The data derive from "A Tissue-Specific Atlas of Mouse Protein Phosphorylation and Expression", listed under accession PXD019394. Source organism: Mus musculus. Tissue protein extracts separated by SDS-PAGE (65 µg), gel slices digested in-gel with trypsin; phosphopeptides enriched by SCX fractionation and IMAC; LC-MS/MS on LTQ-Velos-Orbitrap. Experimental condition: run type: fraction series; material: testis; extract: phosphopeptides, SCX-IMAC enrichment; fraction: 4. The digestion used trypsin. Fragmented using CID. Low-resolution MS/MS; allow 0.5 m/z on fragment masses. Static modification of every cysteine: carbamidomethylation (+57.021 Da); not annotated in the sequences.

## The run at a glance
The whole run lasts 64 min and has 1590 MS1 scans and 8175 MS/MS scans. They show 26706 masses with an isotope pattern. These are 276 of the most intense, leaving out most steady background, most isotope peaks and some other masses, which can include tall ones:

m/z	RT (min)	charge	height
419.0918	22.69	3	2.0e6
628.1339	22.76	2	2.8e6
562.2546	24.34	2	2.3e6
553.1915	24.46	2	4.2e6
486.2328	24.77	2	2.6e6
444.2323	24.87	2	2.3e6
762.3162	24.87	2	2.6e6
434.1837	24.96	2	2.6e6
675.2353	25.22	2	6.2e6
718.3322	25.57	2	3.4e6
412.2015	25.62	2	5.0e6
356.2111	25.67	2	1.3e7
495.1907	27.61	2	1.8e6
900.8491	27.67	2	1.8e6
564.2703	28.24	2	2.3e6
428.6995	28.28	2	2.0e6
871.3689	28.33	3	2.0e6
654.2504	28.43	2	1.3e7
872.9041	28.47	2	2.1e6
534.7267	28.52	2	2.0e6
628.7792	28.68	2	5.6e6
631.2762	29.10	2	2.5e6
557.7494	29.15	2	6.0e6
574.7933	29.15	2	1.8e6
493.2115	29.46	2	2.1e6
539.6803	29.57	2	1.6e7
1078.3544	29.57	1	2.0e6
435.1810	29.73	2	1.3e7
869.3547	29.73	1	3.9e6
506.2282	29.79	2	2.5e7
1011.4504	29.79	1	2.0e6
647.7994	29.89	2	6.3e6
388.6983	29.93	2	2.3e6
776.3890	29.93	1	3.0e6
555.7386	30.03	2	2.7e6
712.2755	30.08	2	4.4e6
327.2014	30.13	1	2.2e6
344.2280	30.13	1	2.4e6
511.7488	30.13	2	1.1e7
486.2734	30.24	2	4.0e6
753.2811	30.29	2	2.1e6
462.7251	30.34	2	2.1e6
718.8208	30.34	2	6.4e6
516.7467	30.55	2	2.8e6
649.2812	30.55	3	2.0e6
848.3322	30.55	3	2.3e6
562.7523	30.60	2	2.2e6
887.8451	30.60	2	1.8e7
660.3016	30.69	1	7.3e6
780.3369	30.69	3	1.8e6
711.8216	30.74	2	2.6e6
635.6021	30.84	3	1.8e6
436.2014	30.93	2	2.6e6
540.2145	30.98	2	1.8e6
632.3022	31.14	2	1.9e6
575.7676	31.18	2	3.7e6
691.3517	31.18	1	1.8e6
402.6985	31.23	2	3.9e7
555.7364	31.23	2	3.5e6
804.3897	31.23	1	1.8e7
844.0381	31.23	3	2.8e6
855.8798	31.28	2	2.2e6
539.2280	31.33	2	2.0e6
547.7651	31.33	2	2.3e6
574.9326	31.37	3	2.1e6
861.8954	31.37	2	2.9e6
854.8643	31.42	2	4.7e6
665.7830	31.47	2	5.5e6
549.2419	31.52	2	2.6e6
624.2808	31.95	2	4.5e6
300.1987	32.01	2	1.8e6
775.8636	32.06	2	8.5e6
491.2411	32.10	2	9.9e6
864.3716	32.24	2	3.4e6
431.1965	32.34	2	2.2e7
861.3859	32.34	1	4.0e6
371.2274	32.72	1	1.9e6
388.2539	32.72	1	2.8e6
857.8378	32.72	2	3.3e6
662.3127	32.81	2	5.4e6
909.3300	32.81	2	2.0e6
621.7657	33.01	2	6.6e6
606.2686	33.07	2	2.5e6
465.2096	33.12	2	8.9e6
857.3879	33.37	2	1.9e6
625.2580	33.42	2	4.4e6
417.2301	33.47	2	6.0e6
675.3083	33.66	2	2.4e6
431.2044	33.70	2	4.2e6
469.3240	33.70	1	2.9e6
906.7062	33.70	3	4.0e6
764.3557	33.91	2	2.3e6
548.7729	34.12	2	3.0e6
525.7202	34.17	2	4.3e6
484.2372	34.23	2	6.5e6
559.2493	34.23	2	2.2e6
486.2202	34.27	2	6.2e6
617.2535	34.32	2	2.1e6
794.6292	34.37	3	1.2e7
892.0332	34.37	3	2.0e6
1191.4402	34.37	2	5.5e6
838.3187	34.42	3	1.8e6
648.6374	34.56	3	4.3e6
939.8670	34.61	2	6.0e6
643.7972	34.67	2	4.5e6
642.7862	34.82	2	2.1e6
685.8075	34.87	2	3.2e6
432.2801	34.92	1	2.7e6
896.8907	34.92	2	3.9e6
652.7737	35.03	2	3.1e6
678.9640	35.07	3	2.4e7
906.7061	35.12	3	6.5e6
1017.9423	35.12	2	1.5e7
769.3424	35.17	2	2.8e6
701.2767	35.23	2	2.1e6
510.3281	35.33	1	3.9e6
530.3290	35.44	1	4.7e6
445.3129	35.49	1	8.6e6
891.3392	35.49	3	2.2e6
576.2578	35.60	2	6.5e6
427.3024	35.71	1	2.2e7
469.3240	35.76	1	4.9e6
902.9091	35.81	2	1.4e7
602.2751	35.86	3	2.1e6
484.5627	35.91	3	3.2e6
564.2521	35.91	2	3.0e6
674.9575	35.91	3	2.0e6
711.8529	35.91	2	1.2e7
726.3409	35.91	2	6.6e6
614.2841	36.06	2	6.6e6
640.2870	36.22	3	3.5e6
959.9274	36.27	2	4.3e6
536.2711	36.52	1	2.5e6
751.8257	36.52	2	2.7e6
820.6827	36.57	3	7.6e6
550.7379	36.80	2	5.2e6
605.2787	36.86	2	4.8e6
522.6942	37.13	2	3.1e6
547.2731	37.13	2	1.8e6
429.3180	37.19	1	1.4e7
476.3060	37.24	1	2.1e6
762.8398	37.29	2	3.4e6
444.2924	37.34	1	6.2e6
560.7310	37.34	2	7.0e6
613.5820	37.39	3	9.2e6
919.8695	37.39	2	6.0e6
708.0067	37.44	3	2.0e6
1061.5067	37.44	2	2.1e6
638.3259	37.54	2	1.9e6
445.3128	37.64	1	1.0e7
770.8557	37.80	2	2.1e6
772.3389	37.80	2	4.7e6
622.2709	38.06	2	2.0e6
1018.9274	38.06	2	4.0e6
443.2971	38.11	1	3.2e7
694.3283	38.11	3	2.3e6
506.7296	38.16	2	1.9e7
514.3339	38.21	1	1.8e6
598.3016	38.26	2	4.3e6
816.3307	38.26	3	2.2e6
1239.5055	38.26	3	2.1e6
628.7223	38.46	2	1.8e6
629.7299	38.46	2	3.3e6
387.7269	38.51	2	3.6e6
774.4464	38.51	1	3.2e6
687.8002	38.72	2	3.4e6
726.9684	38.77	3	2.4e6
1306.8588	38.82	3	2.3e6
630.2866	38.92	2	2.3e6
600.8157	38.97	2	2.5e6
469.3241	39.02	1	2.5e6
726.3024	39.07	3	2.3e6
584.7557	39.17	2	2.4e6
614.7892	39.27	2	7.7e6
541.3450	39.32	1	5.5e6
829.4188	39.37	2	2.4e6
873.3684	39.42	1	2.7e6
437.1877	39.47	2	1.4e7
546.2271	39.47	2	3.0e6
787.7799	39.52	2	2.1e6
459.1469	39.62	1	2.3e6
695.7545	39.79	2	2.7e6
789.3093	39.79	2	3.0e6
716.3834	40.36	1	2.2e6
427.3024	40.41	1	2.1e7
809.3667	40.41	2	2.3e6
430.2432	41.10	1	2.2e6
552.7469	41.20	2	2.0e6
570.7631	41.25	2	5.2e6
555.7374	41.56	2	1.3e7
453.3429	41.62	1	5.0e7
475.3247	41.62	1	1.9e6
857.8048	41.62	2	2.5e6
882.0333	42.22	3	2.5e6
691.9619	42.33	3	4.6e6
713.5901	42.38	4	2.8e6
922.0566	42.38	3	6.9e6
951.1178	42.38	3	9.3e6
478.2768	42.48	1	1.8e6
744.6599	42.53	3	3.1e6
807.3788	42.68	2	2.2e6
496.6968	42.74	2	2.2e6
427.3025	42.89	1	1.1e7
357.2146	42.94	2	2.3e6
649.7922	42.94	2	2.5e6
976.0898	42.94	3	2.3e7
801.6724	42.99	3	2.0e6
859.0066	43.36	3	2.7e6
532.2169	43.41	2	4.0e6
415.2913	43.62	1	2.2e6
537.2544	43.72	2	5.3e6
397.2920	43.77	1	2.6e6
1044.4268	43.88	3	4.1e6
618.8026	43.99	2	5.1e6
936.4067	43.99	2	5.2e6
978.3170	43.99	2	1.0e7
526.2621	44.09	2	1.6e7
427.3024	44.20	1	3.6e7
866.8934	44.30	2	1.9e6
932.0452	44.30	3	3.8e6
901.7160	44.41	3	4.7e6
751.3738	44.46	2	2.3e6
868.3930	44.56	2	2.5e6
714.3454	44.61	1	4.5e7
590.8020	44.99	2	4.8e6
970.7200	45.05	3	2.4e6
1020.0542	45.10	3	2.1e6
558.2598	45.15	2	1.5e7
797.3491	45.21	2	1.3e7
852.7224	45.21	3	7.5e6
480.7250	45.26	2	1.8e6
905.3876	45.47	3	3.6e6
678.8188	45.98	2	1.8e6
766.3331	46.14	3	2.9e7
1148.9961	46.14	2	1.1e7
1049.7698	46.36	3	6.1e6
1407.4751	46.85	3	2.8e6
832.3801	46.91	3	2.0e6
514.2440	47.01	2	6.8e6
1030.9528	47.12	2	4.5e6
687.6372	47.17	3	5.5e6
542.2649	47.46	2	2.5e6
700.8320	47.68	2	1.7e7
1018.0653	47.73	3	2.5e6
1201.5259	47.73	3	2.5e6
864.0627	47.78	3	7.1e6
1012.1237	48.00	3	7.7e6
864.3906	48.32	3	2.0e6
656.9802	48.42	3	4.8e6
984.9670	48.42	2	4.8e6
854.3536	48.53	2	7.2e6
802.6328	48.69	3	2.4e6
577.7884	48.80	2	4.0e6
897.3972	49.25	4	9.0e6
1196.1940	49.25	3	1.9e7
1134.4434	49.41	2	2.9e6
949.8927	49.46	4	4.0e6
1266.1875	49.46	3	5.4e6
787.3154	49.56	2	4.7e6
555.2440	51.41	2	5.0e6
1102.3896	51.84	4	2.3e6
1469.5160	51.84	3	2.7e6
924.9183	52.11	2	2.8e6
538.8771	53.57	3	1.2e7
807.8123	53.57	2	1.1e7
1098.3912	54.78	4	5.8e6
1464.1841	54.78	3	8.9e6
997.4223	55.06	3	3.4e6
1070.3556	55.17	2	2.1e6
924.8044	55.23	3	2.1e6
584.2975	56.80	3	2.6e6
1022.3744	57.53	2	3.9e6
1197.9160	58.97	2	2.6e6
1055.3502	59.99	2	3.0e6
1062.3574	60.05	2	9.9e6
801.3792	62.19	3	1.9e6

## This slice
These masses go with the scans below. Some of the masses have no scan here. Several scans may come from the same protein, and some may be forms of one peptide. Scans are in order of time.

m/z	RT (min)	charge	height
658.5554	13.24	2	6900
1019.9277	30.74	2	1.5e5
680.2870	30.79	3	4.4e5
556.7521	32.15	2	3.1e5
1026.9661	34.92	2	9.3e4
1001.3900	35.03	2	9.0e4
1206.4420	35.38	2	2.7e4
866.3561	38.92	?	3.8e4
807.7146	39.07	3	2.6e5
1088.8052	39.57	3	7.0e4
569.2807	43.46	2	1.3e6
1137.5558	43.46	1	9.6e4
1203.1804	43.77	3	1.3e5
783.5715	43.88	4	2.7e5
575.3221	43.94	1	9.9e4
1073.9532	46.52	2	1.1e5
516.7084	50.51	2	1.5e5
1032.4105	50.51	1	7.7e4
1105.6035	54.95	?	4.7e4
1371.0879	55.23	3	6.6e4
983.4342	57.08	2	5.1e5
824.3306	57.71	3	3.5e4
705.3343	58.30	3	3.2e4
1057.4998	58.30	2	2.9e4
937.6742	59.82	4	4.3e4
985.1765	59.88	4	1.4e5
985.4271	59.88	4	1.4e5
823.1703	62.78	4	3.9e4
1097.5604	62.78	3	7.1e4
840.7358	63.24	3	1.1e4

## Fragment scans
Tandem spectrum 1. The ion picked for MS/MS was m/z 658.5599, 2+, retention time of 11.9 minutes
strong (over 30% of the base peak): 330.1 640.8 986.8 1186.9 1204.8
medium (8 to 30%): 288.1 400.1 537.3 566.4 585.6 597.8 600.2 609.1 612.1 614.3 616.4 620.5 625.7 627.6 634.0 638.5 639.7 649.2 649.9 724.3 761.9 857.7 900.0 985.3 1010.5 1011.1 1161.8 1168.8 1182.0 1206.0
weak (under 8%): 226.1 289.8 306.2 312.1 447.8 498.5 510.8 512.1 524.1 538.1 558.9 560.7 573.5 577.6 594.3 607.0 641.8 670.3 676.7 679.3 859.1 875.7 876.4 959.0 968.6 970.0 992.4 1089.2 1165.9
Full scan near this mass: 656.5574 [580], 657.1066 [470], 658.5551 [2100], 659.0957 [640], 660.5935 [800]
Fragment ions: none
Call: unknown

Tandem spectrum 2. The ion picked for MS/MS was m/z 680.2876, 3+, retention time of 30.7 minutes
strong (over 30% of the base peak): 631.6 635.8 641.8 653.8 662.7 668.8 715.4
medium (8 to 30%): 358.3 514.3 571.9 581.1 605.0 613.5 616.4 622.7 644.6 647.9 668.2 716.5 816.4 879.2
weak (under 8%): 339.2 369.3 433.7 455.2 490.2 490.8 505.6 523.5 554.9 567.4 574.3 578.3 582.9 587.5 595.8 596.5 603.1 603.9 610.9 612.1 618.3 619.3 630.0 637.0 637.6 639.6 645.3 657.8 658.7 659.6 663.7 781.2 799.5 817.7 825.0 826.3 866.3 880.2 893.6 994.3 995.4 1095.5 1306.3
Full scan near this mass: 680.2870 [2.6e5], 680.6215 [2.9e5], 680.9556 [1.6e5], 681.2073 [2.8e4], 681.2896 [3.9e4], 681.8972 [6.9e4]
Fragment ions: 618.3 [y5] | 715.4 [y6 +P] | 358.3 [y6++] | 816.4 [y7 +T] | 523.5 [y9++ +TQ] | 879.2 [b7] | 994.3 [b8 +D] | 1095.5 [b9 +T] | 662.7 [b11++ +QT] | 571.9 [y10-H2O++] | 668.2 [b6-H3PO4] | 781.2 [b7-H3PO4] | 613.5 [b11-H3PO4++] | 653.8 [b11-H2O++] | 514.3 [y4-NH3 or y9-H2O++] | 581.1 [y10++ or b5-H2O] | 647.9 [parent-H3PO4+++] | 716.5 [y6 M+1] | 880.2 [b7 M+1] | 995.4 [b8 M+1]
Call: SS[Phospho]STRS[Phospho]IDTQTPSVQER - less likely, 15%; alternatively S[Phospho]S[Phospho]STRSIDTQTPSVQER - less likely, 15%; alternatively SS[Phospho]S[Phospho]TRSIDTQTPSVQER - less likely, 10%; alternatively S[Phospho]SSTRS[Phospho]IDTQTPSVQER - less likely, 10%; alternatively none of these - about even, 50%
Positional isomers that this scan does not fully resolve.
Source protein: Glucocorticoid-induced transcript 1 protein (Glcci1, Q8K3I9), if the peptide is right

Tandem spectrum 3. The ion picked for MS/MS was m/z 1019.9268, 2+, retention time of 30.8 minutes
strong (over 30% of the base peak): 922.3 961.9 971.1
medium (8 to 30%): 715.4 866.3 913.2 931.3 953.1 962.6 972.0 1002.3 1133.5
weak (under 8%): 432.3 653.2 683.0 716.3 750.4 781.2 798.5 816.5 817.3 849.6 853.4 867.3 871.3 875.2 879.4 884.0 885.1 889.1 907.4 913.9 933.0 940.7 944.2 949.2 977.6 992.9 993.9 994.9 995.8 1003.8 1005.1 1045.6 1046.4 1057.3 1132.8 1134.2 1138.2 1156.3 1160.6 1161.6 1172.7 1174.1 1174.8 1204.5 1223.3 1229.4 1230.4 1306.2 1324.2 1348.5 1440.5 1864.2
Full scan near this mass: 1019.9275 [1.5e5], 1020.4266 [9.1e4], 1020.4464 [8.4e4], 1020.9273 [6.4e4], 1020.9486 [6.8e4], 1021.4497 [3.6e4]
Fragment ions: 432.3 [y3 +QER] | 715.4 [y6 +PSV] | 816.5 [y7 +T] | 1045.6 [y9 +TQ] | 1160.6 [y10 +D] | 849.6 [y14++] | 879.4 [b7] | 1223.3 [b10 +DTQ] | 781.2 [b7-H3PO4] | 971.1 [parent-H3PO4++] | 716.3 [y6 M+1] | 817.3 [y7 M+1] | 1161.6 [y10 M+1]
Call: SSS[Phospho]TRS[Phospho]IDTQTPSVQER - about even, 40%; alternatively SSST[Phospho]RS[Phospho]IDTQTPSVQER - less likely, 15%; alternatively S[Phospho]SSTRS[Phospho]IDTQTPSVQER - less likely, 10%; alternatively SSS[Phospho]T[Phospho]RSIDTQTPSVQER - less likely, 10%; alternatively none of these - less likely, 25%
Positional isomers that this scan does not fully resolve.
Source protein: Glucocorticoid-induced transcript 1 protein (Glcci1, Q8K3I9), if the peptide is right

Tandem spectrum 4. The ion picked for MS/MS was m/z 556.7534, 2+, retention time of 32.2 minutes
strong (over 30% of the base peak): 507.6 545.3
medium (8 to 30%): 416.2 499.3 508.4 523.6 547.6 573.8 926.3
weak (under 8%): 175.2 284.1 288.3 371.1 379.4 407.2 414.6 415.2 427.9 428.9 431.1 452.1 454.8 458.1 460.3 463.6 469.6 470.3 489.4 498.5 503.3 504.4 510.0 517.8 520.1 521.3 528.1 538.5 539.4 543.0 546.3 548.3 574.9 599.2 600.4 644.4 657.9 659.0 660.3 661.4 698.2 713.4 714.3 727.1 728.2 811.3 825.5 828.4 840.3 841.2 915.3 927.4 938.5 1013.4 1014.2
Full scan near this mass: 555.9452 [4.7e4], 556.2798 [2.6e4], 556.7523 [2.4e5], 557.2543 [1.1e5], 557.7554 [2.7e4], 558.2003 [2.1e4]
Fragment ions: 175.2 [y1 +R] | 288.3 [y2 +L] | 416.2 [y3 +Q] | 545.3 [y4 +E] | 644.4 [y5 +V] | 811.3 [y6 +S[Phospho]] | 926.3 [y7 +D] | 463.6 [y7++] | 1013.4 [y8 +S] | 938.5 [b8] | 713.4 [y6-H3PO4] | 828.4 [y7-H3PO4] | 284.1 [b3-H2O] | 371.1 [b4-H3PO4] | 599.2 [b6-H3PO4] | 840.3 [b8-H3PO4] | 507.6 [parent-H3PO4++] | 547.6 [parent-H2O++] | 546.3 [y4 M+1] | 600.4 [b6-H3PO4 M+1] | 714.3 [y6-H3PO4 M+1] | 841.2 [b8-H3PO4 M+1] | 927.4 [y7 M+1]
Call: VSDS[Phospho]VEQLR - almost certain, 99%
Source protein: Mitochondrial import receptor subunit TOM34 (Tomm34, Q9CYG7)

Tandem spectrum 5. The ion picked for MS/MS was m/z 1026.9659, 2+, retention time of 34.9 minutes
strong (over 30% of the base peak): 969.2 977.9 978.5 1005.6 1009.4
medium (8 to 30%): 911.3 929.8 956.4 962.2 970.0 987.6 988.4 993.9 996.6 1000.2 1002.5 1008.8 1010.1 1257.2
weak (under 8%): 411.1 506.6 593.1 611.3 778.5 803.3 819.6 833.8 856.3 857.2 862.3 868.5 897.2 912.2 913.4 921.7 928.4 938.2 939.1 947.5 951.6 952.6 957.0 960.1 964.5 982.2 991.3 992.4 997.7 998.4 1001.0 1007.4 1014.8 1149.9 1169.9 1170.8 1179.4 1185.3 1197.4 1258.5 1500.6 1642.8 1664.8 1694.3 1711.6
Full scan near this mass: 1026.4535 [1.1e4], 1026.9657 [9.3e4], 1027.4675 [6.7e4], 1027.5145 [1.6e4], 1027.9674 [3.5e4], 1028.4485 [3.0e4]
Fragment ions: 1000.2 [y9] | 1185.3 [y12 +GAG] | 593.1 [y12++] | 996.6 [b9] | 1500.6 [b14] | 1711.6 [b17 +GGP] | 982.2 [y9-H2O] | 1642.8 [y17-H3PO4] | 411.1 [b3-NH3] | 897.2 [a8] | 977.9 [parent-H3PO4++] | 997.7 [b9 M+1]
Call: RRDSSEHGAGGHRPGGPS[Phospho]R - more likely than not, 65%; alternatively RRDS[Phospho]SEHGAGGHRPGGPSR - less likely, 10%; alternatively RRDSS[Phospho]EHGAGGHRPGGPSR - less likely, 10%
Positional isomers that this scan does not fully resolve.
Source protein: Segment polarity protein dishevelled homolog DVL-2 (Dvl2, Q60838)

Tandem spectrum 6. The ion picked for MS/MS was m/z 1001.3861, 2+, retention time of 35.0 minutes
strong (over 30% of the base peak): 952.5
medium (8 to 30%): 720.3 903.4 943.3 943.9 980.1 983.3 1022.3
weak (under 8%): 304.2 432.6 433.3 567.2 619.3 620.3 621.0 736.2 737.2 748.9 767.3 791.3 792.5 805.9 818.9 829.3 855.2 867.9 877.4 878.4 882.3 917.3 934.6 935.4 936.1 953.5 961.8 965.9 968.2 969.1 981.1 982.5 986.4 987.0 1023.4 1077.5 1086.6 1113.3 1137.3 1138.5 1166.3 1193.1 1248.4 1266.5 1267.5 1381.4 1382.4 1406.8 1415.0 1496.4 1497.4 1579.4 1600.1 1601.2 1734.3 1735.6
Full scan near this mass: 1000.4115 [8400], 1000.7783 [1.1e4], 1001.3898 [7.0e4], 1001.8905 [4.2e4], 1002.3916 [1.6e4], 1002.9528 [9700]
Fragment ions: 304.2 [y2 +ER] | 433.3 [y3 +E] | 619.3 [y4 +W] | 720.3 [y5 +T] | 791.3 [y6 +A] | 878.4 [y7 +S] | 1022.3 [y9 +SG] | 1137.3 [y10 +D] | 1266.5 [y11 +E] | 1381.4 [y12 +D] | 1496.4 [y13 +D] | 748.9 [y13++] | 867.9 [y15++ +GT[Phospho]] | 965.9 [y17++ +PV] | 621.0 [b6] | 736.2 [b7 +D] | 980.1 [b9 +ED] | 1248.4 [y11-H2O] | 1579.4 [y14-H3PO4] | 818.9 [y15-H3PO4++] | 1735.6 [y16-H3PO4] | 767.3 [b8-H3PO4] | 882.3 [b9-H3PO4] | 1113.3 [b12-H3PO4] | 1193.1 [b12-H2O] | 952.5 [parent-H3PO4++] | 620.3 [y4 M+1] | 737.2 [b7 M+1] | 792.5 [y6 M+1] | 981.1 [b9 M+1] | 1023.4 [y9 M+1] | 1267.5 [y11 M+1] | 1382.4 [y12 M+1] | 1497.4 [y13 M+1]
Call: APVGT[Phospho]DDEDSGSATWEER - almost certain, 99%
Source protein: Tudor domain-containing protein 6 (Tdrd6, P61407)

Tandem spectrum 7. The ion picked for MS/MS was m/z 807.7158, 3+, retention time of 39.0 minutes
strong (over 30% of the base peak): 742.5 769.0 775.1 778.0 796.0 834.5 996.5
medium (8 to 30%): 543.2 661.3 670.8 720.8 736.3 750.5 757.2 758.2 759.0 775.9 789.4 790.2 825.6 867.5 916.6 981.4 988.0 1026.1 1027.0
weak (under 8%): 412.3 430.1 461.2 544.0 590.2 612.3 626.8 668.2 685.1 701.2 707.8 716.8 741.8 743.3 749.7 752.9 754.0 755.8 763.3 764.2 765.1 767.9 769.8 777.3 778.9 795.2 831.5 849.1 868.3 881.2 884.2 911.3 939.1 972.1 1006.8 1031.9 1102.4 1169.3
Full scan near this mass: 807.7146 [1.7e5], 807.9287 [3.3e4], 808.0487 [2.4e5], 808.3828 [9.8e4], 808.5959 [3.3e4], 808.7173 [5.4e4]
Fragment ions: 461.2 [y4] | 590.2 [y5 +E] | 661.3 [y6 +A] | 789.4 [y7 +Q] | 543.2 [y10++ +PAQ] | 626.8 [y11++ +S[Phospho]] | 670.8 [y12++ +S] | 720.8 [y13++ +T] | 778.0 [y14++ +N] | 834.5 [y15++ +L] | 996.5 [y18++ +PQV] | 1031.9 [y19++ +A] | 430.1 [b5] | 752.9 [b15++] | 916.6 [b18++ +QQA] | 1102.4 [b21++ +ENE] | 769.0 [y14-H2O++] | 412.3 [b5-H2O] | 736.3 [b8-H2O] | 767.9 [b16-H3PO4++] | 867.5 [b9 or b18-H3PO4++] | 981.4 [b10 or b19++] | 775.1 [parent-H3PO4+++]
Call: LGSTAPQVLNTSS[Phospho]PAQQAENEAK - highly likely, 85%; alternatively LGSTAPQVLNTS[Phospho]SPAQQAENEAK - less likely, 10%
Positional isomers that this scan does not fully resolve.
Source protein: NSFL1 cofactor p47 (Nsfl1c, Q9CZ44)

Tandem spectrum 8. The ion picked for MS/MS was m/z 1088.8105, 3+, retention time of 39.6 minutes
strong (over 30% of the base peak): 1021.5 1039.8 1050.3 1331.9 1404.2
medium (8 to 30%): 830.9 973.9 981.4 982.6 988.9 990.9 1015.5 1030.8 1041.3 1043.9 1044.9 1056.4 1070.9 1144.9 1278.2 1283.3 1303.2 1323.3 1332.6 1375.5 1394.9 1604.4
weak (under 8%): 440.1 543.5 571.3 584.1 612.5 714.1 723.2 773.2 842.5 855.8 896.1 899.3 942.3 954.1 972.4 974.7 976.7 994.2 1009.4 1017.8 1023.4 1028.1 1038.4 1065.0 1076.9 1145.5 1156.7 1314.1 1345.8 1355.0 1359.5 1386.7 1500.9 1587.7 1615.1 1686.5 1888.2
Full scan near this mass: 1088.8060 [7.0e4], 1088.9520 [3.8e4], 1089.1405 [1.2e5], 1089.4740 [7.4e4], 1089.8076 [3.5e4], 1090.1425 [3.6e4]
Fragment ions: 1278.2 [y11] | 723.2 [y12++ +S[Phospho]] | 830.9 [y14++ +SQ] | 981.4 [y17++ +STL] | 1283.3 [y22++] | 1331.9 [y23++ +P] | 1375.5 [y24++ +S] | 1021.5 [y28+++] | 1050.3 [y29+++ +S] | 1303.2 [b13] | 1604.4 [b16 +STL] | 972.4 [y17-H2O++] | 1015.5 [y28-H2O+++] | 1043.9 [b21-H3PO4++] | 988.9 [y27+++ or y28-H3PO4+++] | 1144.9 [y20-NH3++ or y20-H2O++] | 1323.3 [y23-NH3++ or y23-H2O++] | 1394.9 [b26-H2O++ or y25-H2O++] | 1404.2 [y25++ or b26++] | 1056.4 [parent-H3PO4+++]
Call: DSPSAGSPMEQSESTLSQS[Phospho]PTS[Phospho]PTTRPTLK - about even, 40%; alternatively DSPSAGSPMEQSESTLSQS[Phospho]PTSPTTRPT[Phospho]LK - less likely, 10%; alternatively DSPSAGSPMEQSESTLSQS[Phospho]PTSPTT[Phospho]RPTLK - less likely, 10%; alternatively DSPSAGSPMEQSESTLSQS[Phospho]PTSPT[Phospho]TRPTLK - less likely, 5%; alternatively none of these - less likely, 35%
Positional isomers that this scan does not fully resolve.
Source protein: Rho guanine nucleotide exchange factor 17 (Arhgef17, Q80U35), if the peptide is right

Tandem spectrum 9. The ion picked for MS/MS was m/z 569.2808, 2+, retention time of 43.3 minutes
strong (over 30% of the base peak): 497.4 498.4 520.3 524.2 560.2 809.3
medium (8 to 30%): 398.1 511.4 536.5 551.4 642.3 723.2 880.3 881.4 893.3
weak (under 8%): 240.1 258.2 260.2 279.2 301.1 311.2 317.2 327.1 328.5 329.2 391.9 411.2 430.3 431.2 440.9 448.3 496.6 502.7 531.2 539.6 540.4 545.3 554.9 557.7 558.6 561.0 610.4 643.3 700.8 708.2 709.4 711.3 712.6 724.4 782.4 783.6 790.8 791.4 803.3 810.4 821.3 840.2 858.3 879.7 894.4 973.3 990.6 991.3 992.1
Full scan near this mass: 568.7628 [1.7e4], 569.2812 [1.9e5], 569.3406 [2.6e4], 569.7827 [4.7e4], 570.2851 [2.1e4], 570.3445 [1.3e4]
Fragment ions: 317.2 [y3 +GLK] | 430.3 [y4 +L] | 642.3 [y6 +PD] | 809.3 [y7 +S[Phospho]] | 880.3 [y8 +A] | 497.4 [y9++ +L] | 329.2 [b4] | 708.2 [b7 +S[Phospho]PD] | 711.3 [y7-H3PO4] | 791.4 [y7-H2O] | 782.4 [y8-H3PO4] | 448.3 [y9-H3PO4++] | 240.1 [b3-H2O] | 398.1 [b5-H3PO4] | 723.2 [b8-H3PO4] | 893.3 [b10-H3PO4] | 301.1 [a4] | 520.3 [parent-H3PO4++] | 560.2 [parent-H2O++] | 431.2 [y4 M+1] | 643.3 [y6 M+1] | 709.4 [b7 M+1] | 724.4 [b8-H3PO4 M+1] | 810.4 [y7 M+1] | 881.4 [y8 M+1] | 894.4 [b10-H3PO4 M+1]
Call: GSLAS[Phospho]PDLGLK - almost certain, 99%
Source protein: Tudor domain-containing protein 6 (Tdrd6, P61407)

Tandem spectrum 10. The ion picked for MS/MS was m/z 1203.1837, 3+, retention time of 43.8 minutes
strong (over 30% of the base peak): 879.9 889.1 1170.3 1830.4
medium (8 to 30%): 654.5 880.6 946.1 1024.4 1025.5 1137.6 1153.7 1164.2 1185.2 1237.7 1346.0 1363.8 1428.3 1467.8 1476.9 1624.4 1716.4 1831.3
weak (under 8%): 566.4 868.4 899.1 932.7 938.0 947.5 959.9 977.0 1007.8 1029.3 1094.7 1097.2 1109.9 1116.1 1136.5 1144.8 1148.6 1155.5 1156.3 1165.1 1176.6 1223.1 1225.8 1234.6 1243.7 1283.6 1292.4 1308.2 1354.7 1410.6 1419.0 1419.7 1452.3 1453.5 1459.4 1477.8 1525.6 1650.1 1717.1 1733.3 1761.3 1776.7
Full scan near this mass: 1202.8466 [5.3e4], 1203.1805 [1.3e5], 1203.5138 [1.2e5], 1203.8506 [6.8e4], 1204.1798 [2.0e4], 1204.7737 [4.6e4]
Fragment ions: 654.5 [y6] | 880.6 [y8 +PE] | 1024.4 [y10 +GS] | 1237.7 [y13 +GGV] | 1776.7 [y20] | 889.1 [y20++] | 946.1 [y21++ +N] | 1830.4 [b15] | 1185.2 [b22++] | 1624.4 [b32++] | 879.9 [y20-H2O++] | 1029.3 [b19-H3PO4++] | 1136.5 [b22-H3PO4++] | 1428.3 [b29-H3PO4++] | 1363.8 [b28-H3PO4++ or b27++] | 1476.9 [b30-H3PO4++ or b29++] | 1716.4 [b14 or b34++] | 1170.3 [parent-H3PO4+++] | 1025.5 [y10 M+1] | 1831.3 [b15 M+1]
Call: S[Phospho]QLVHGCSQDS[Phospho]DELNPGGLGSAGGVGSPEPPTSPR selected as M+1 - less likely, 30%; alternatively SQLVHGCS[Phospho]QDS[Phospho]DELNPGGLGSAGGVGSPEPPTSPR selected as M+1 - less likely, 30%; alternatively S[Phospho]QLVHGCS[Phospho]QDSDELNPGGLGSAGGVGSPEPPTSPR selected as M+1 - less likely, 25%; alternatively none of these - less likely, 15%
Positional isomers that this scan does not fully resolve.
Source protein: Rho guanine nucleotide exchange factor 17 (Arhgef17, Q80U35)

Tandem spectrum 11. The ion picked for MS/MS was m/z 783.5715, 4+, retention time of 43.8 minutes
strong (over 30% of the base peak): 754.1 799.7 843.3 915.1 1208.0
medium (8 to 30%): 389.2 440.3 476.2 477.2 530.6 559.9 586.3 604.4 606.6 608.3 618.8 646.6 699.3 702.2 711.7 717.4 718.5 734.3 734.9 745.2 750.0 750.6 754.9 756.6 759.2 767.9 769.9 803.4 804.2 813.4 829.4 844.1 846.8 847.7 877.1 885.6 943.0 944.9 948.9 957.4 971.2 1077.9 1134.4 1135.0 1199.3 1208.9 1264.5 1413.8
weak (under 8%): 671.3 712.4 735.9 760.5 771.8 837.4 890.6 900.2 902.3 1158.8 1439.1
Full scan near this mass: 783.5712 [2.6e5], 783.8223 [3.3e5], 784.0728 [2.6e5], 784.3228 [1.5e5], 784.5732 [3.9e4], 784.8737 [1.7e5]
Fragment ions: 389.2 [y3 +TLR] | 476.2 [y4 +S] | 604.4 [y5 +Q] | 717.4 [y6 +L] | 754.1 [y13++] | 803.4 [y14++ +V] | 846.8 [y15++ +S] | 1439.1 [b12] | 813.4 [b14++ +SV] | 971.2 [b17++ +SQT] | 1208.0 [b21++] | 1264.5 [b22++ +L] | 586.3 [y5-H2O] | 829.4 [y7-NH3] | 902.3 [y16-H2O++] | 671.3 [b12-H3PO4++] | 1134.4 [b20-H2O++] | 1158.8 [b21-H3PO4++] | 699.3 [y6-H2O or a6] | 759.2 [parent-H3PO4++++] | 477.2 [y4 M+1]
Call: MLAES[Phospho]DDS[Phospho]GDEESVSQTDKTELQSTLR - about even, 55%; alternatively MLAES[Phospho]DDSGDEES[Phospho]VSQTDKTELQSTLR - less likely, 15%; alternatively MLAESDDS[Phospho]GDEES[Phospho]VSQTDKTELQSTLR - less likely, 15%; alternatively none of these - less likely, 15%
Positional isomers that this scan does not fully resolve.
Source protein: Oxysterol-binding protein 1 (Osbp, Q3B7Z2)

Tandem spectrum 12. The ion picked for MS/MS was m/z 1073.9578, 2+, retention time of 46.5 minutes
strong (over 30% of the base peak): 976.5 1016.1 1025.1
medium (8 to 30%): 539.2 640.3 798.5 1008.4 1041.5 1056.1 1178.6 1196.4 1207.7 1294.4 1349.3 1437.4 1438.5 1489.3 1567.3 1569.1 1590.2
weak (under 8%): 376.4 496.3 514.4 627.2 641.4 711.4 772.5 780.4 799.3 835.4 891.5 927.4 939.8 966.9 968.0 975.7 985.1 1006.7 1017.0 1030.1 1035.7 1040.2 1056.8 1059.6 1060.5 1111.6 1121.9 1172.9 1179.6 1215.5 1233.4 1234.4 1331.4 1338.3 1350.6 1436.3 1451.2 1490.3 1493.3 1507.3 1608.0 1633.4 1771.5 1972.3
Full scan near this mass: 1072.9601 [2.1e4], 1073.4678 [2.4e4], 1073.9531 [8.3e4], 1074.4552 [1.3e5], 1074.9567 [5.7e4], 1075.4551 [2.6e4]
Fragment ions: 376.4 [y3 +SNR] | 539.2 [y4 +Y] | 640.3 [y5 +T] | 711.4 [y6 +A] | 798.5 [y7 +S] | 927.4 [y8 +E] | 1207.7 [y10 +S[Phospho]L] | 1294.4 [y11 +S] | 1349.3 [b11] | 1771.5 [b15] | 780.4 [y7-H2O] | 1196.4 [y11-H3PO4] | 1437.4 [y12-NH3] | 1331.4 [b11-H2O] | 1489.3 [b13-H2O] | 1025.1 [parent-H3PO4++] | 641.4 [y5 M+1] | 799.3 [y7 M+1] | 1438.5 [y12-NH3 M+1] | 1490.3 [b13-H2O M+1]
Call: YSESLLCSS[Phospho]LESATYSNR - more likely than not, 80%; alternatively YSESLLCS[Phospho]SLESATYSNR - less likely, 20%
Positional isomers that this scan does not fully resolve.
Source protein: Mitochondrial import receptor subunit TOM34 (Tomm34, Q9CYG7)

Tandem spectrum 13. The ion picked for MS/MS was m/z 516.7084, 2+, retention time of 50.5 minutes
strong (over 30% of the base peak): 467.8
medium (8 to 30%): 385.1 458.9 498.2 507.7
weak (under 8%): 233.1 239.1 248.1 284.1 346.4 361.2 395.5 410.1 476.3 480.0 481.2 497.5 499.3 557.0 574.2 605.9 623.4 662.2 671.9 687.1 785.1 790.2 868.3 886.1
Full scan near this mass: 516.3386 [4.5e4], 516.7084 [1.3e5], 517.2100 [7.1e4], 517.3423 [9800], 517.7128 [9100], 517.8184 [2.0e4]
Fragment ions: 248.1 [y2 +TK] | 476.3 [y4 +DL] | 790.2 [y6 +S[Phospho]F] | 671.9 [b5] | 785.1 [b6 +L] | 886.1 [b7 +T] | 458.9 [b4-H3PO4] | 574.2 [b5-H3PO4] | 868.3 [b7-H2O] | 467.8 [parent-H3PO4++] | 507.7 [parent-H2O++]
Call: [Gln->pyro-Glu]-QMS[Phospho]FDLTK - almost certain, 99%
Source protein: Kinase D-interacting substrate of 220 kDa (Kidins220, E9Q9B7)

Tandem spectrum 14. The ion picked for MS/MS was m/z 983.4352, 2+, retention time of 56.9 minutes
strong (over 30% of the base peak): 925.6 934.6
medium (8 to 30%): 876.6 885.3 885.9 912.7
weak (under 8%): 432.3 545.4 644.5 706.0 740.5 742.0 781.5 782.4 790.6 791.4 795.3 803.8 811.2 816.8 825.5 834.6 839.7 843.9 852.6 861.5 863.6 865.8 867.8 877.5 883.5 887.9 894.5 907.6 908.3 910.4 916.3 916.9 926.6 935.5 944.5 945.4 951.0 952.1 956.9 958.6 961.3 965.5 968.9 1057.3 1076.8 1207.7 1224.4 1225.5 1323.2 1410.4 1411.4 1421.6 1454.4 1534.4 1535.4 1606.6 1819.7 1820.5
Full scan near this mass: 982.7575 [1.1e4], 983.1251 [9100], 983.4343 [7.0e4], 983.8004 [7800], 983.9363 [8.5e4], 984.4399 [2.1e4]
Fragment ions: 781.5 [y7] | 944.5 [y8 +Y] | 839.7 [y14++] | 883.5 [y15++ +S] | 742.0 [b7] | 1534.4 [b13] | 910.4 [b16++ +GLD] | 740.5 [y13-H3PO4++] | 834.6 [y15-H3PO4++] | 811.2 [b8-H3PO4] | 1606.6 [b15-H3PO4] | 934.6 [parent-H3PO4++] | 782.4 [y7 M+1] | 945.4 [y8 M+1]
Call: SLSTS[Phospho]GES[Phospho]LYHVLGLDK - more likely than not, 75%; alternatively SLST[Phospho]SGES[Phospho]LYHVLGLDK - less likely, 15%; alternatively SLS[Phospho]TSGES[Phospho]LYHVLGLDK - less likely, 5%
Positional isomers that this scan does not fully resolve.
Source protein: DnaJ homolog subfamily C member 5 (Dnajc5, P60904)

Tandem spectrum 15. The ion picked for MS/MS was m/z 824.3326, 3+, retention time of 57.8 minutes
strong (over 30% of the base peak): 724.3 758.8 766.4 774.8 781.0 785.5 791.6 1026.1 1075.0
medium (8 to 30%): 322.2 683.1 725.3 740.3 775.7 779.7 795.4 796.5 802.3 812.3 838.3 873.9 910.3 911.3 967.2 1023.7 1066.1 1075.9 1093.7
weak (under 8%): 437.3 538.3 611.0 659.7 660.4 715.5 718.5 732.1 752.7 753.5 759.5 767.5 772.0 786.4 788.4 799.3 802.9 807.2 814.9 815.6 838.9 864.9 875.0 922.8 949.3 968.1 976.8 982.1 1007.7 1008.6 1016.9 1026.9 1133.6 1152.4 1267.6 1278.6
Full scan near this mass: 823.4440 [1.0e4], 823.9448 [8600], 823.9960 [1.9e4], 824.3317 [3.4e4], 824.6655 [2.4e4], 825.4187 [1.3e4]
Fragment ions: none
Call: not identified

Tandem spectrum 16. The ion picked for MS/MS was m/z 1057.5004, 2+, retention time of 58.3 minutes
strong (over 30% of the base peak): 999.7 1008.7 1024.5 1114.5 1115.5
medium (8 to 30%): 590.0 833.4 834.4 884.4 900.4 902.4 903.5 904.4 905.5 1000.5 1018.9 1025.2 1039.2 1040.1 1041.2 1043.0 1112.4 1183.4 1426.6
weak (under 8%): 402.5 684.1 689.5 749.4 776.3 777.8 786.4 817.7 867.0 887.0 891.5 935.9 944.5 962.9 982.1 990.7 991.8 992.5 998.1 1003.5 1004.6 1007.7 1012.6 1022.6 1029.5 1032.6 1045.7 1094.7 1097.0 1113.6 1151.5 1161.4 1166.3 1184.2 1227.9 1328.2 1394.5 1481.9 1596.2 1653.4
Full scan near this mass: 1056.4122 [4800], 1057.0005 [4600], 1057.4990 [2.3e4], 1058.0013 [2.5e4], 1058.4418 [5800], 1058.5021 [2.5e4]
Fragment ions: 689.5 [y7] | 776.3 [y8 +S] | 833.4 [y9 +G] | 904.4 [y10 +A] | 1114.5 [y12 +PI] | 1394.5 [y14 +S[Phospho]L] | 900.4 [y18++] | 935.9 [y19++ +A] | 749.4 [y16-H3PO4++] | 777.8 [y17-H3PO4++] | 887.0 [y19-H3PO4++] | 902.4 [b9-H3PO4] | 1112.4 [b11-H3PO4] | 1183.4 [b12-H3PO4] | 1426.6 [b15-H3PO4] | 1008.7 [parent-H3PO4++] | 834.4 [y9 M+1] | 905.5 [y10 M+1] | 1113.6 [b11-H3PO4 M+1] | 1115.5 [y12 M+1] | 1184.2 [b12-H3PO4 M+1]
Call: GWAFGSNS[Phospho]LPIAGSVGMGVAR - about even, 55%; alternatively GWAFGS[Phospho]NSLPIAGSVGMGVAR - about even, 40%
Positional isomers that this scan does not fully resolve.
Source protein: Protein Smaug homolog 2 (Samd4b, Q80XS6)

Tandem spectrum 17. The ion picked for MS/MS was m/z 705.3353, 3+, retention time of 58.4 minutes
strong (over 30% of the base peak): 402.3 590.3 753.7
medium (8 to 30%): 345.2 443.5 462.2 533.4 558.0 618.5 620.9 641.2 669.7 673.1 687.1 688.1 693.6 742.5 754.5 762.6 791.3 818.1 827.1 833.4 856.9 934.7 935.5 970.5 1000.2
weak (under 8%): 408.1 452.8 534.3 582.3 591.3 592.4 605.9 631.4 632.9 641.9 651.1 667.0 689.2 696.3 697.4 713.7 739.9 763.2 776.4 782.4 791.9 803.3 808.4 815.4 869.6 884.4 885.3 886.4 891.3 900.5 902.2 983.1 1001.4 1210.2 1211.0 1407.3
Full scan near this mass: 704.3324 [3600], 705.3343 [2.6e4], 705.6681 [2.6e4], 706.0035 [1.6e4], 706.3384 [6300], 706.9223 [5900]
Fragment ions: 345.2 [y3 +VAR] | 402.3 [y4 +G] | 533.4 [y5 +M] | 590.3 [y6 +G] | 776.4 [y8 +SV] | 833.4 [y9 +G] | 452.8 [y10++ +A] | 558.0 [y12++ +PI] | 827.1 [y17++] | 900.5 [y18++ +F] | 462.2 [b4] | 1000.2 [b9] | 641.2 [b12++ +PIA] | 669.7 [b13++ +G] | 791.3 [b16++ +SVG] | 856.9 [b17++ +M] | 970.5 [b20++ +GVA] | 815.4 [y9-H2O] | 818.1 [y17-H2O++] | 620.9 [b13-H3PO4++] | 753.7 [b15-H2O++] | 742.5 [b16-H3PO4++] | 673.1 [parent-H3PO4+++] | 534.3 [y5 M+1] | 591.3 [y6 M+1] | 1001.4 [b9 M+1]
Call: GWAFGS[Phospho]NSLPIAGSVGMGVAR - about even, 55%; alternatively GWAFGSNS[Phospho]LPIAGSVGMGVAR - about even, 40%
Positional isomers that this scan does not fully resolve.
Source protein: Protein Smaug homolog 2 (Samd4b, Q80XS6)

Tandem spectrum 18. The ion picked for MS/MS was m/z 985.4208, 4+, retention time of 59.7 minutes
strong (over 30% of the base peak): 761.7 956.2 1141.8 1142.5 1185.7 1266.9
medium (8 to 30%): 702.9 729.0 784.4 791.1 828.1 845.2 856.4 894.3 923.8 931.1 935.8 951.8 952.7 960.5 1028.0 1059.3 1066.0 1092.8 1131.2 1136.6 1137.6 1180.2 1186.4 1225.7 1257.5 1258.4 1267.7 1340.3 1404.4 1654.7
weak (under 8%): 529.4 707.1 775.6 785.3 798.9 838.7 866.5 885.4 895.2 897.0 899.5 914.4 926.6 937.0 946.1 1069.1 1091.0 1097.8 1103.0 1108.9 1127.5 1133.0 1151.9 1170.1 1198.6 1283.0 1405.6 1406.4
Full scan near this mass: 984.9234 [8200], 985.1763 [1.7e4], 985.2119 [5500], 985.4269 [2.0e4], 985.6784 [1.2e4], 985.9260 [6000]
Fragment ions: 1141.8 [y20++] | 761.7 [y20+++] | 1185.7 [y21++ +S] | 1266.9 [y22++ +Y] | 845.2 [y22+++] | 1340.3 [y23++ +F] | 1028.0 [y27+++] | 1186.4 [y32+++] | 856.4 [b9] | 1257.5 [b13] | 702.9 [b14++ +F] | 1654.7 [b16 +YS] | 1136.6 [y21-H3PO4++] | 1404.4 [y24++ or b14] | 960.5 [parent-H3PO4++++]
Call: GPLLFSGALSEGQFYSPPES[Phospho]FAGSDNES[Phospho]DEEVTGKK selected as M+2 - less likely, 35%; alternatively GPLLFSGALSEGQFYSPPES[Phospho]FAGS[Phospho]DNESDEEVTGKK selected as M+2 - less likely, 25%; alternatively GPLLFSGALSEGQFYSPPES[Phospho]FAGSDNESDEEVT[Phospho]GKK selected as M+2 - less likely, 20%; alternatively none of these - less likely, 20%
Positional isomers that this scan does not fully resolve.
Source protein: StAR-related lipid transfer protein 3 (Stard3, Q61542), if the peptide is right

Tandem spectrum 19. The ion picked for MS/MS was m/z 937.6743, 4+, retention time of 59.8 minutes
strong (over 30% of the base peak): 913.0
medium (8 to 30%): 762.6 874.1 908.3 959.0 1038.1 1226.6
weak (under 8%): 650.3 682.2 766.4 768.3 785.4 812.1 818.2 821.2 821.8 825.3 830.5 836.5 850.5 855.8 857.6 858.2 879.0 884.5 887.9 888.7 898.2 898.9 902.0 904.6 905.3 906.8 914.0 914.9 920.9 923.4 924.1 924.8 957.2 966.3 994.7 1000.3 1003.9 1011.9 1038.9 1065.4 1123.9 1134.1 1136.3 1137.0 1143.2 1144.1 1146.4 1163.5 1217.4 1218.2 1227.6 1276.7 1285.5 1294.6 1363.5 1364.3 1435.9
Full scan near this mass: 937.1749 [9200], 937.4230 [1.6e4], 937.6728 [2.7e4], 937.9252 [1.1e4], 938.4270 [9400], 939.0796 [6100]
Fragment ions: 766.4 [y12++] | 874.1 [y14++ +SQ] | 959.0 [y16++ +AV] | 994.7 [y17++ +A] | 1038.1 [y18++ +S] | 1143.2 [y20++ +PL] | 762.6 [y20+++] | 1226.6 [y21++ +S[Phospho]] | 850.5 [b8] | 1294.6 [b12] | 1163.5 [b11-H2O] | 913.0 [parent-H3PO4++++]
Call: LPTPQLSLEDSIS[Phospho]PLSAAVSQDIQGSRCS[Phospho]EDER selected as M+2 - about even, 55%; alternatively LPTPQLSLEDSIS[Phospho]PLSAAVSQDIQGS[Phospho]RCSEDER selected as M+2 - less likely, 30%; alternatively none of these - less likely, 15%
Positional isomers that this scan does not fully resolve.
Source protein: Tudor domain-containing protein 6 (Tdrd6, P61407)

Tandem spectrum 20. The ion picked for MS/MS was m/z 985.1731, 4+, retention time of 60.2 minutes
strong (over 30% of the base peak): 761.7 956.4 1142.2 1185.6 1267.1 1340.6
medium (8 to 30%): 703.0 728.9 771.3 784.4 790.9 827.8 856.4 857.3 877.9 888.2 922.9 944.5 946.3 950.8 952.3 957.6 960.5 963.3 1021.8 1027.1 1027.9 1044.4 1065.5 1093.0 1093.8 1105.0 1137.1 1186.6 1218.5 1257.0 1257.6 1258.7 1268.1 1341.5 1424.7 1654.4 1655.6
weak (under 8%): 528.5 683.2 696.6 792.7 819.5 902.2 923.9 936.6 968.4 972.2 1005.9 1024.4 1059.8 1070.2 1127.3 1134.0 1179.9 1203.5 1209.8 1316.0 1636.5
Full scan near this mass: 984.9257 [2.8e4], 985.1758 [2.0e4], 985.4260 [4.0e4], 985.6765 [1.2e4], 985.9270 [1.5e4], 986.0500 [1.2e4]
Fragment ions: 1093.8 [y19++] | 1142.2 [y20++ +P] | 761.7 [y20+++] | 1185.6 [y21++ +S] | 790.9 [y21+++] | 1267.1 [y22++ +Y] | 1340.6 [y23++ +F] | 1065.5 [y28+++] | 528.5 [b5] | 856.4 [b9] | 1257.6 [b13] | 703.0 [b14++ +F] | 1024.4 [b20-H3PO4++] | 1654.4 [b31-H3PO4++] | 960.5 [parent-H3PO4++++] | 857.3 [b9 M+1] | 1258.7 [b13 M+1]
Call: GPLLFSGALSEGQFYSPPES[Phospho]FAGS[Phospho]DNESDEEVTGKK selected as M+1 - less likely, 20%; alternatively GPLLFSGALSEGQFYSPPES[Phospho]FAGSDNES[Phospho]DEEVTGKK selected as M+1 - less likely, 20%; alternatively GPLLFSGALSEGQFYSPPESFAGS[Phospho]DNES[Phospho]DEEVTGKK selected as M+1 - less likely, 15%; alternatively GPLLFSGALSEGQFYSPPES[Phospho]FAGSDNESDEEVT[Phospho]GKK selected as M+1 - less likely, 10%; alternatively none of these - less likely, 35%
Positional isomers that this scan does not fully resolve.
Source protein: StAR-related lipid transfer protein 3 (Stard3, Q61542), if the peptide is right

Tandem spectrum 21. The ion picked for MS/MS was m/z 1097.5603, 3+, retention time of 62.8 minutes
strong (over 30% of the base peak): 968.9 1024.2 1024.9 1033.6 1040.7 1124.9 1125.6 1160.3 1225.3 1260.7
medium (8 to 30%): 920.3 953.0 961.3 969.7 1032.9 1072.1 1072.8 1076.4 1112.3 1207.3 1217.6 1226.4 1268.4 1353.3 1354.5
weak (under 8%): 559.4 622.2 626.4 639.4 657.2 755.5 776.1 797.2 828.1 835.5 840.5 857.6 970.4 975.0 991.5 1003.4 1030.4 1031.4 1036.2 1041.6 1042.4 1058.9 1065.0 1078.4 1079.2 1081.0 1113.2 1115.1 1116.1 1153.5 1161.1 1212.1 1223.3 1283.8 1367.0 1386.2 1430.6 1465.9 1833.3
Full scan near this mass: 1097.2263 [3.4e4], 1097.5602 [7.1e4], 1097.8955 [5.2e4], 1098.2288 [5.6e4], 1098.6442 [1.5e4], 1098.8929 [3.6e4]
Fragment ions: 961.3 [y9] | 920.3 [y17++] | 968.9 [y18++ +P] | 1032.9 [y19++ +Q] | 1124.9 [y21++ +AL] | 1160.3 [y22++ +A] | 1217.6 [y23++ +L] | 1260.7 [y24++ +S] | 657.2 [b6] | 970.4 [b9 +ISL] | 1112.3 [b11 +AA] | 1225.3 [b12 +L] | 1353.3 [b13 +Q] | 975.0 [b19++] | 1003.4 [b20++ +G] | 776.1 [y7-NH3] | 622.2 [y12-H3PO4++] | 1040.7 [y20-H3PO4++] | 1076.4 [y21-H3PO4++] | 1268.4 [y25-H3PO4++] | 1207.3 [b12-H2O] | 1283.8 [b25-H3PO4++] | 1113.2 [b11 M+1] | 1226.4 [b12 M+1] | 1354.5 [b13 M+1]
Call: TEEAILISLAALQPGLTQVGS[Phospho]RPAS[Phospho]PLSGPR selected as M+1 - highly likely, 85%; alternatively TEEAILISLAALQPGLT[Phospho]QVGSRPAS[Phospho]PLSGPR selected as M+1 - less likely, 10%
Positional isomers that this scan does not fully resolve.
Source protein: 28S rRNA (uridine-N(3))-methyltransferase (Spout1, Q3UHX9)

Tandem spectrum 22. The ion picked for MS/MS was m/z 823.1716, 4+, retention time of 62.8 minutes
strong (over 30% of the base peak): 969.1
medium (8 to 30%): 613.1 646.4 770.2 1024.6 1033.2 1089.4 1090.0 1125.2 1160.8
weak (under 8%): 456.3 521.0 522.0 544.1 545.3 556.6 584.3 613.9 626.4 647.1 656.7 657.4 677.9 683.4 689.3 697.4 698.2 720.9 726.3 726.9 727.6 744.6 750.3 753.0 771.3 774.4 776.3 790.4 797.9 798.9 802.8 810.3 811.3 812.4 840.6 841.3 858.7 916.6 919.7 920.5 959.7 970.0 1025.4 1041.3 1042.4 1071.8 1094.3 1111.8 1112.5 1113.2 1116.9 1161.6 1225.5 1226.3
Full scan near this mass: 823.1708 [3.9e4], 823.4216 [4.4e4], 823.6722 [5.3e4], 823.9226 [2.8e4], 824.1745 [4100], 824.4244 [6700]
Fragment ions: 969.1 [y18++] | 646.4 [y18+++] | 1033.2 [y19++ +Q] | 1089.4 [y20++ +L] | 1125.2 [y21++ +A] | 1160.8 [y22++ +A] | 657.4 [b6] | 770.2 [b7 +I] | 1112.5 [b11] | 771.3 [b7 M+1]
Call: TEEAILISLAALQPGLTQVGS[Phospho]RPAS[Phospho]PLSGPR - less likely, 35%; alternatively TEEAILISLAALQPGLTQVGSRPAS[Phospho]PLS[Phospho]GPR - less likely, 20%; alternatively TEEAILISLAALQPGLT[Phospho]QVGSRPAS[Phospho]PLSGPR - less likely, 20%; alternatively none of these - less likely, 25%
Positional isomers that this scan does not fully resolve.
Source protein: 28S rRNA (uridine-N(3))-methyltransferase (Spout1, Q3UHX9), if the peptide is right

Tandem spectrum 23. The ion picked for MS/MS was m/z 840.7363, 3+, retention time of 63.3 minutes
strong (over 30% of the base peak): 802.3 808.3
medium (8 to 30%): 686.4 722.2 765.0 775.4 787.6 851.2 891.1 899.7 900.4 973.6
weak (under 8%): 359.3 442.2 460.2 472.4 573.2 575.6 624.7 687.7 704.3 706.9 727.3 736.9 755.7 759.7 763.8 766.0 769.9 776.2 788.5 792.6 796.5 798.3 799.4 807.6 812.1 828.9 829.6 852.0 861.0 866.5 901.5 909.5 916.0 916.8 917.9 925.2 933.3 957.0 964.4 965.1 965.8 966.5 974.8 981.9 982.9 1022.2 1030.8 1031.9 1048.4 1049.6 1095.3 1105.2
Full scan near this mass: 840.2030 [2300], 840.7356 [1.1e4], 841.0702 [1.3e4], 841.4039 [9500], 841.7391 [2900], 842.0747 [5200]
Fragment ions: 359.3 [y3 +LAR] | 472.4 [y4 +L] | 686.4 [y6 +LT] | 799.4 [y7 +L] | 787.6 [y13++] | 900.4 [y15++ +PK] | 973.6 [y16++ +F] | 460.2 [b5] | 722.2 [b7 +DF] | 1048.4 [b10 +PKT] | 802.3 [y14-H3PO4++] | 891.1 [y15-H2O++] | 851.2 [y15-H3PO4++ or y14++] | 808.3 [parent-H3PO4+++]
Call: AGPSFDFPKTPS[Phospho]S[Phospho]QNLLTLLAR - highly likely, 85%; alternatively AGPSFDFPKT[Phospho]PSS[Phospho]QNLLTLLAR - less likely, 5%
Positional isomers that this scan does not fully resolve.
Source protein: Serine/threonine-protein kinase ULK1 (Ulk1, O70405)

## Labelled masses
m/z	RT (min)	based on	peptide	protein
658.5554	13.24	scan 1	unassigned	-
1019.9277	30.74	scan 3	SSS[Phospho]TRS[Phospho]IDTQTPSVQER (only a guess)	Glcci1, if the peptide is right
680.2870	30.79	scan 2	SS[Phospho]STRS[Phospho]IDTQTPSVQER (only a guess)	Glcci1, if the peptide is right
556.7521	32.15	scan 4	VSDS[Phospho]VEQLR	Tomm34
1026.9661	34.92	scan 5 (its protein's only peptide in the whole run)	RRDSSEHGAGGHRPGGPS[Phospho]R (site uncertain)	Dvl2 (rests on one peptide)
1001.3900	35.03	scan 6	APVGT[Phospho]DDEDSGSATWEER	Tdrd6
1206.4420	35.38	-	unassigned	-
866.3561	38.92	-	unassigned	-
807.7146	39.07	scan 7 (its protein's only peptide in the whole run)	LGSTAPQVLNTSS[Phospho]PAQQAENEAK (site uncertain)	Nsfl1c (rests on one peptide)
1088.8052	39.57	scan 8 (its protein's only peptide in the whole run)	DSPSAGSPMEQSESTLSQS[Phospho]PTS[Phospho]PTTRPTLK (only a guess)	Arhgef17, if the peptide is right (rests on one peptide)
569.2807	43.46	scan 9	GSLAS[Phospho]PDLGLK	Tdrd6
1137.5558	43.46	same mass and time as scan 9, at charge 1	GSLAS[Phospho]PDLGLK	Tdrd6
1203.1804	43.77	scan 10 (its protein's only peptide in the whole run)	S[Phospho]QLVHGCSQDS[Phospho]DELNPGGLGSAGGVGSPEPPTSPR selected as M+1 (site uncertain)	Arhgef17 (rests on one peptide)
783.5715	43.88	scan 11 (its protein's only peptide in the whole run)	MLAES[Phospho]DDS[Phospho]GDEESVSQTDKTELQSTLR (site uncertain)	Osbp (rests on one peptide)
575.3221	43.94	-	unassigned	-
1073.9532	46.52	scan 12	YSESLLCSS[Phospho]LESATYSNR (site uncertain)	Tomm34
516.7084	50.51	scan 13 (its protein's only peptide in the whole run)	[Gln->pyro-Glu]-QMS[Phospho]FDLTK	Kidins220 (rests on one peptide)
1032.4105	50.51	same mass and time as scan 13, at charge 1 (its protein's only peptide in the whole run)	[Gln->pyro-Glu]-QMS[Phospho]FDLTK	Kidins220 (rests on one peptide)
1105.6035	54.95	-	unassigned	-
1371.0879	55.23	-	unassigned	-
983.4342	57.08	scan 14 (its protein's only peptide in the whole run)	SLSTS[Phospho]GES[Phospho]LYHVLGLDK (site uncertain)	Dnajc5 (rests on one peptide)
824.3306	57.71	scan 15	unassigned	-
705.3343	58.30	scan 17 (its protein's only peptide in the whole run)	GWAFGS[Phospho]NSLPIAGSVGMGVAR (site uncertain)	Samd4b (rests on one peptide)
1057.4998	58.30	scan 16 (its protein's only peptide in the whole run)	GWAFGSNS[Phospho]LPIAGSVGMGVAR (site uncertain)	Samd4b (rests on one peptide)
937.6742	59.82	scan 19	LPTPQLSLEDSIS[Phospho]PLSAAVSQDIQGSRCS[Phospho]EDER selected as M+2 (site uncertain)	Tdrd6
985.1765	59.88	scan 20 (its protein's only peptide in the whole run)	GPLLFSGALSEGQFYSPPES[Phospho]FAGS[Phospho]DNESDEEVTGKK selected as M+1 (only a guess)	Stard3, if the peptide is right (rests on one peptide)
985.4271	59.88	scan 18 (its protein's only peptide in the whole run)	GPLLFSGALSEGQFYSPPES[Phospho]FAGSDNES[Phospho]DEEVTGKK selected as M+2 (only a guess)	Stard3, if the peptide is right (rests on one peptide)
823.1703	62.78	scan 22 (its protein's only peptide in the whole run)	TEEAILISLAALQPGLTQVGS[Phospho]RPAS[Phospho]PLSGPR (only a guess)	Spout1, if the peptide is right (rests on one peptide)
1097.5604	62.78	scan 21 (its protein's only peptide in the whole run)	TEEAILISLAALQPGLTQVGS[Phospho]RPAS[Phospho]PLSGPR selected as M+1 (site uncertain)	Spout1 (rests on one peptide)
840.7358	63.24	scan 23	AGPSFDFPKTPS[Phospho]S[Phospho]QNLLTLLAR (site uncertain)	Ulk1

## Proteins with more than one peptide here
- Scans 4 and 12: 2 peptides of Mitochondrial import receptor subunit TOM34 (Tomm34, Q9CYG7). These scans cover residues 5-13 and 216-233 of its 309 residues.
- Scans 6, 9 and 19: 3 peptides of Tudor domain-containing protein 6 (Tdrd6, P61407). These scans cover residues 288-305, 1722-1732 and 1913-1945 of its 2134 residues.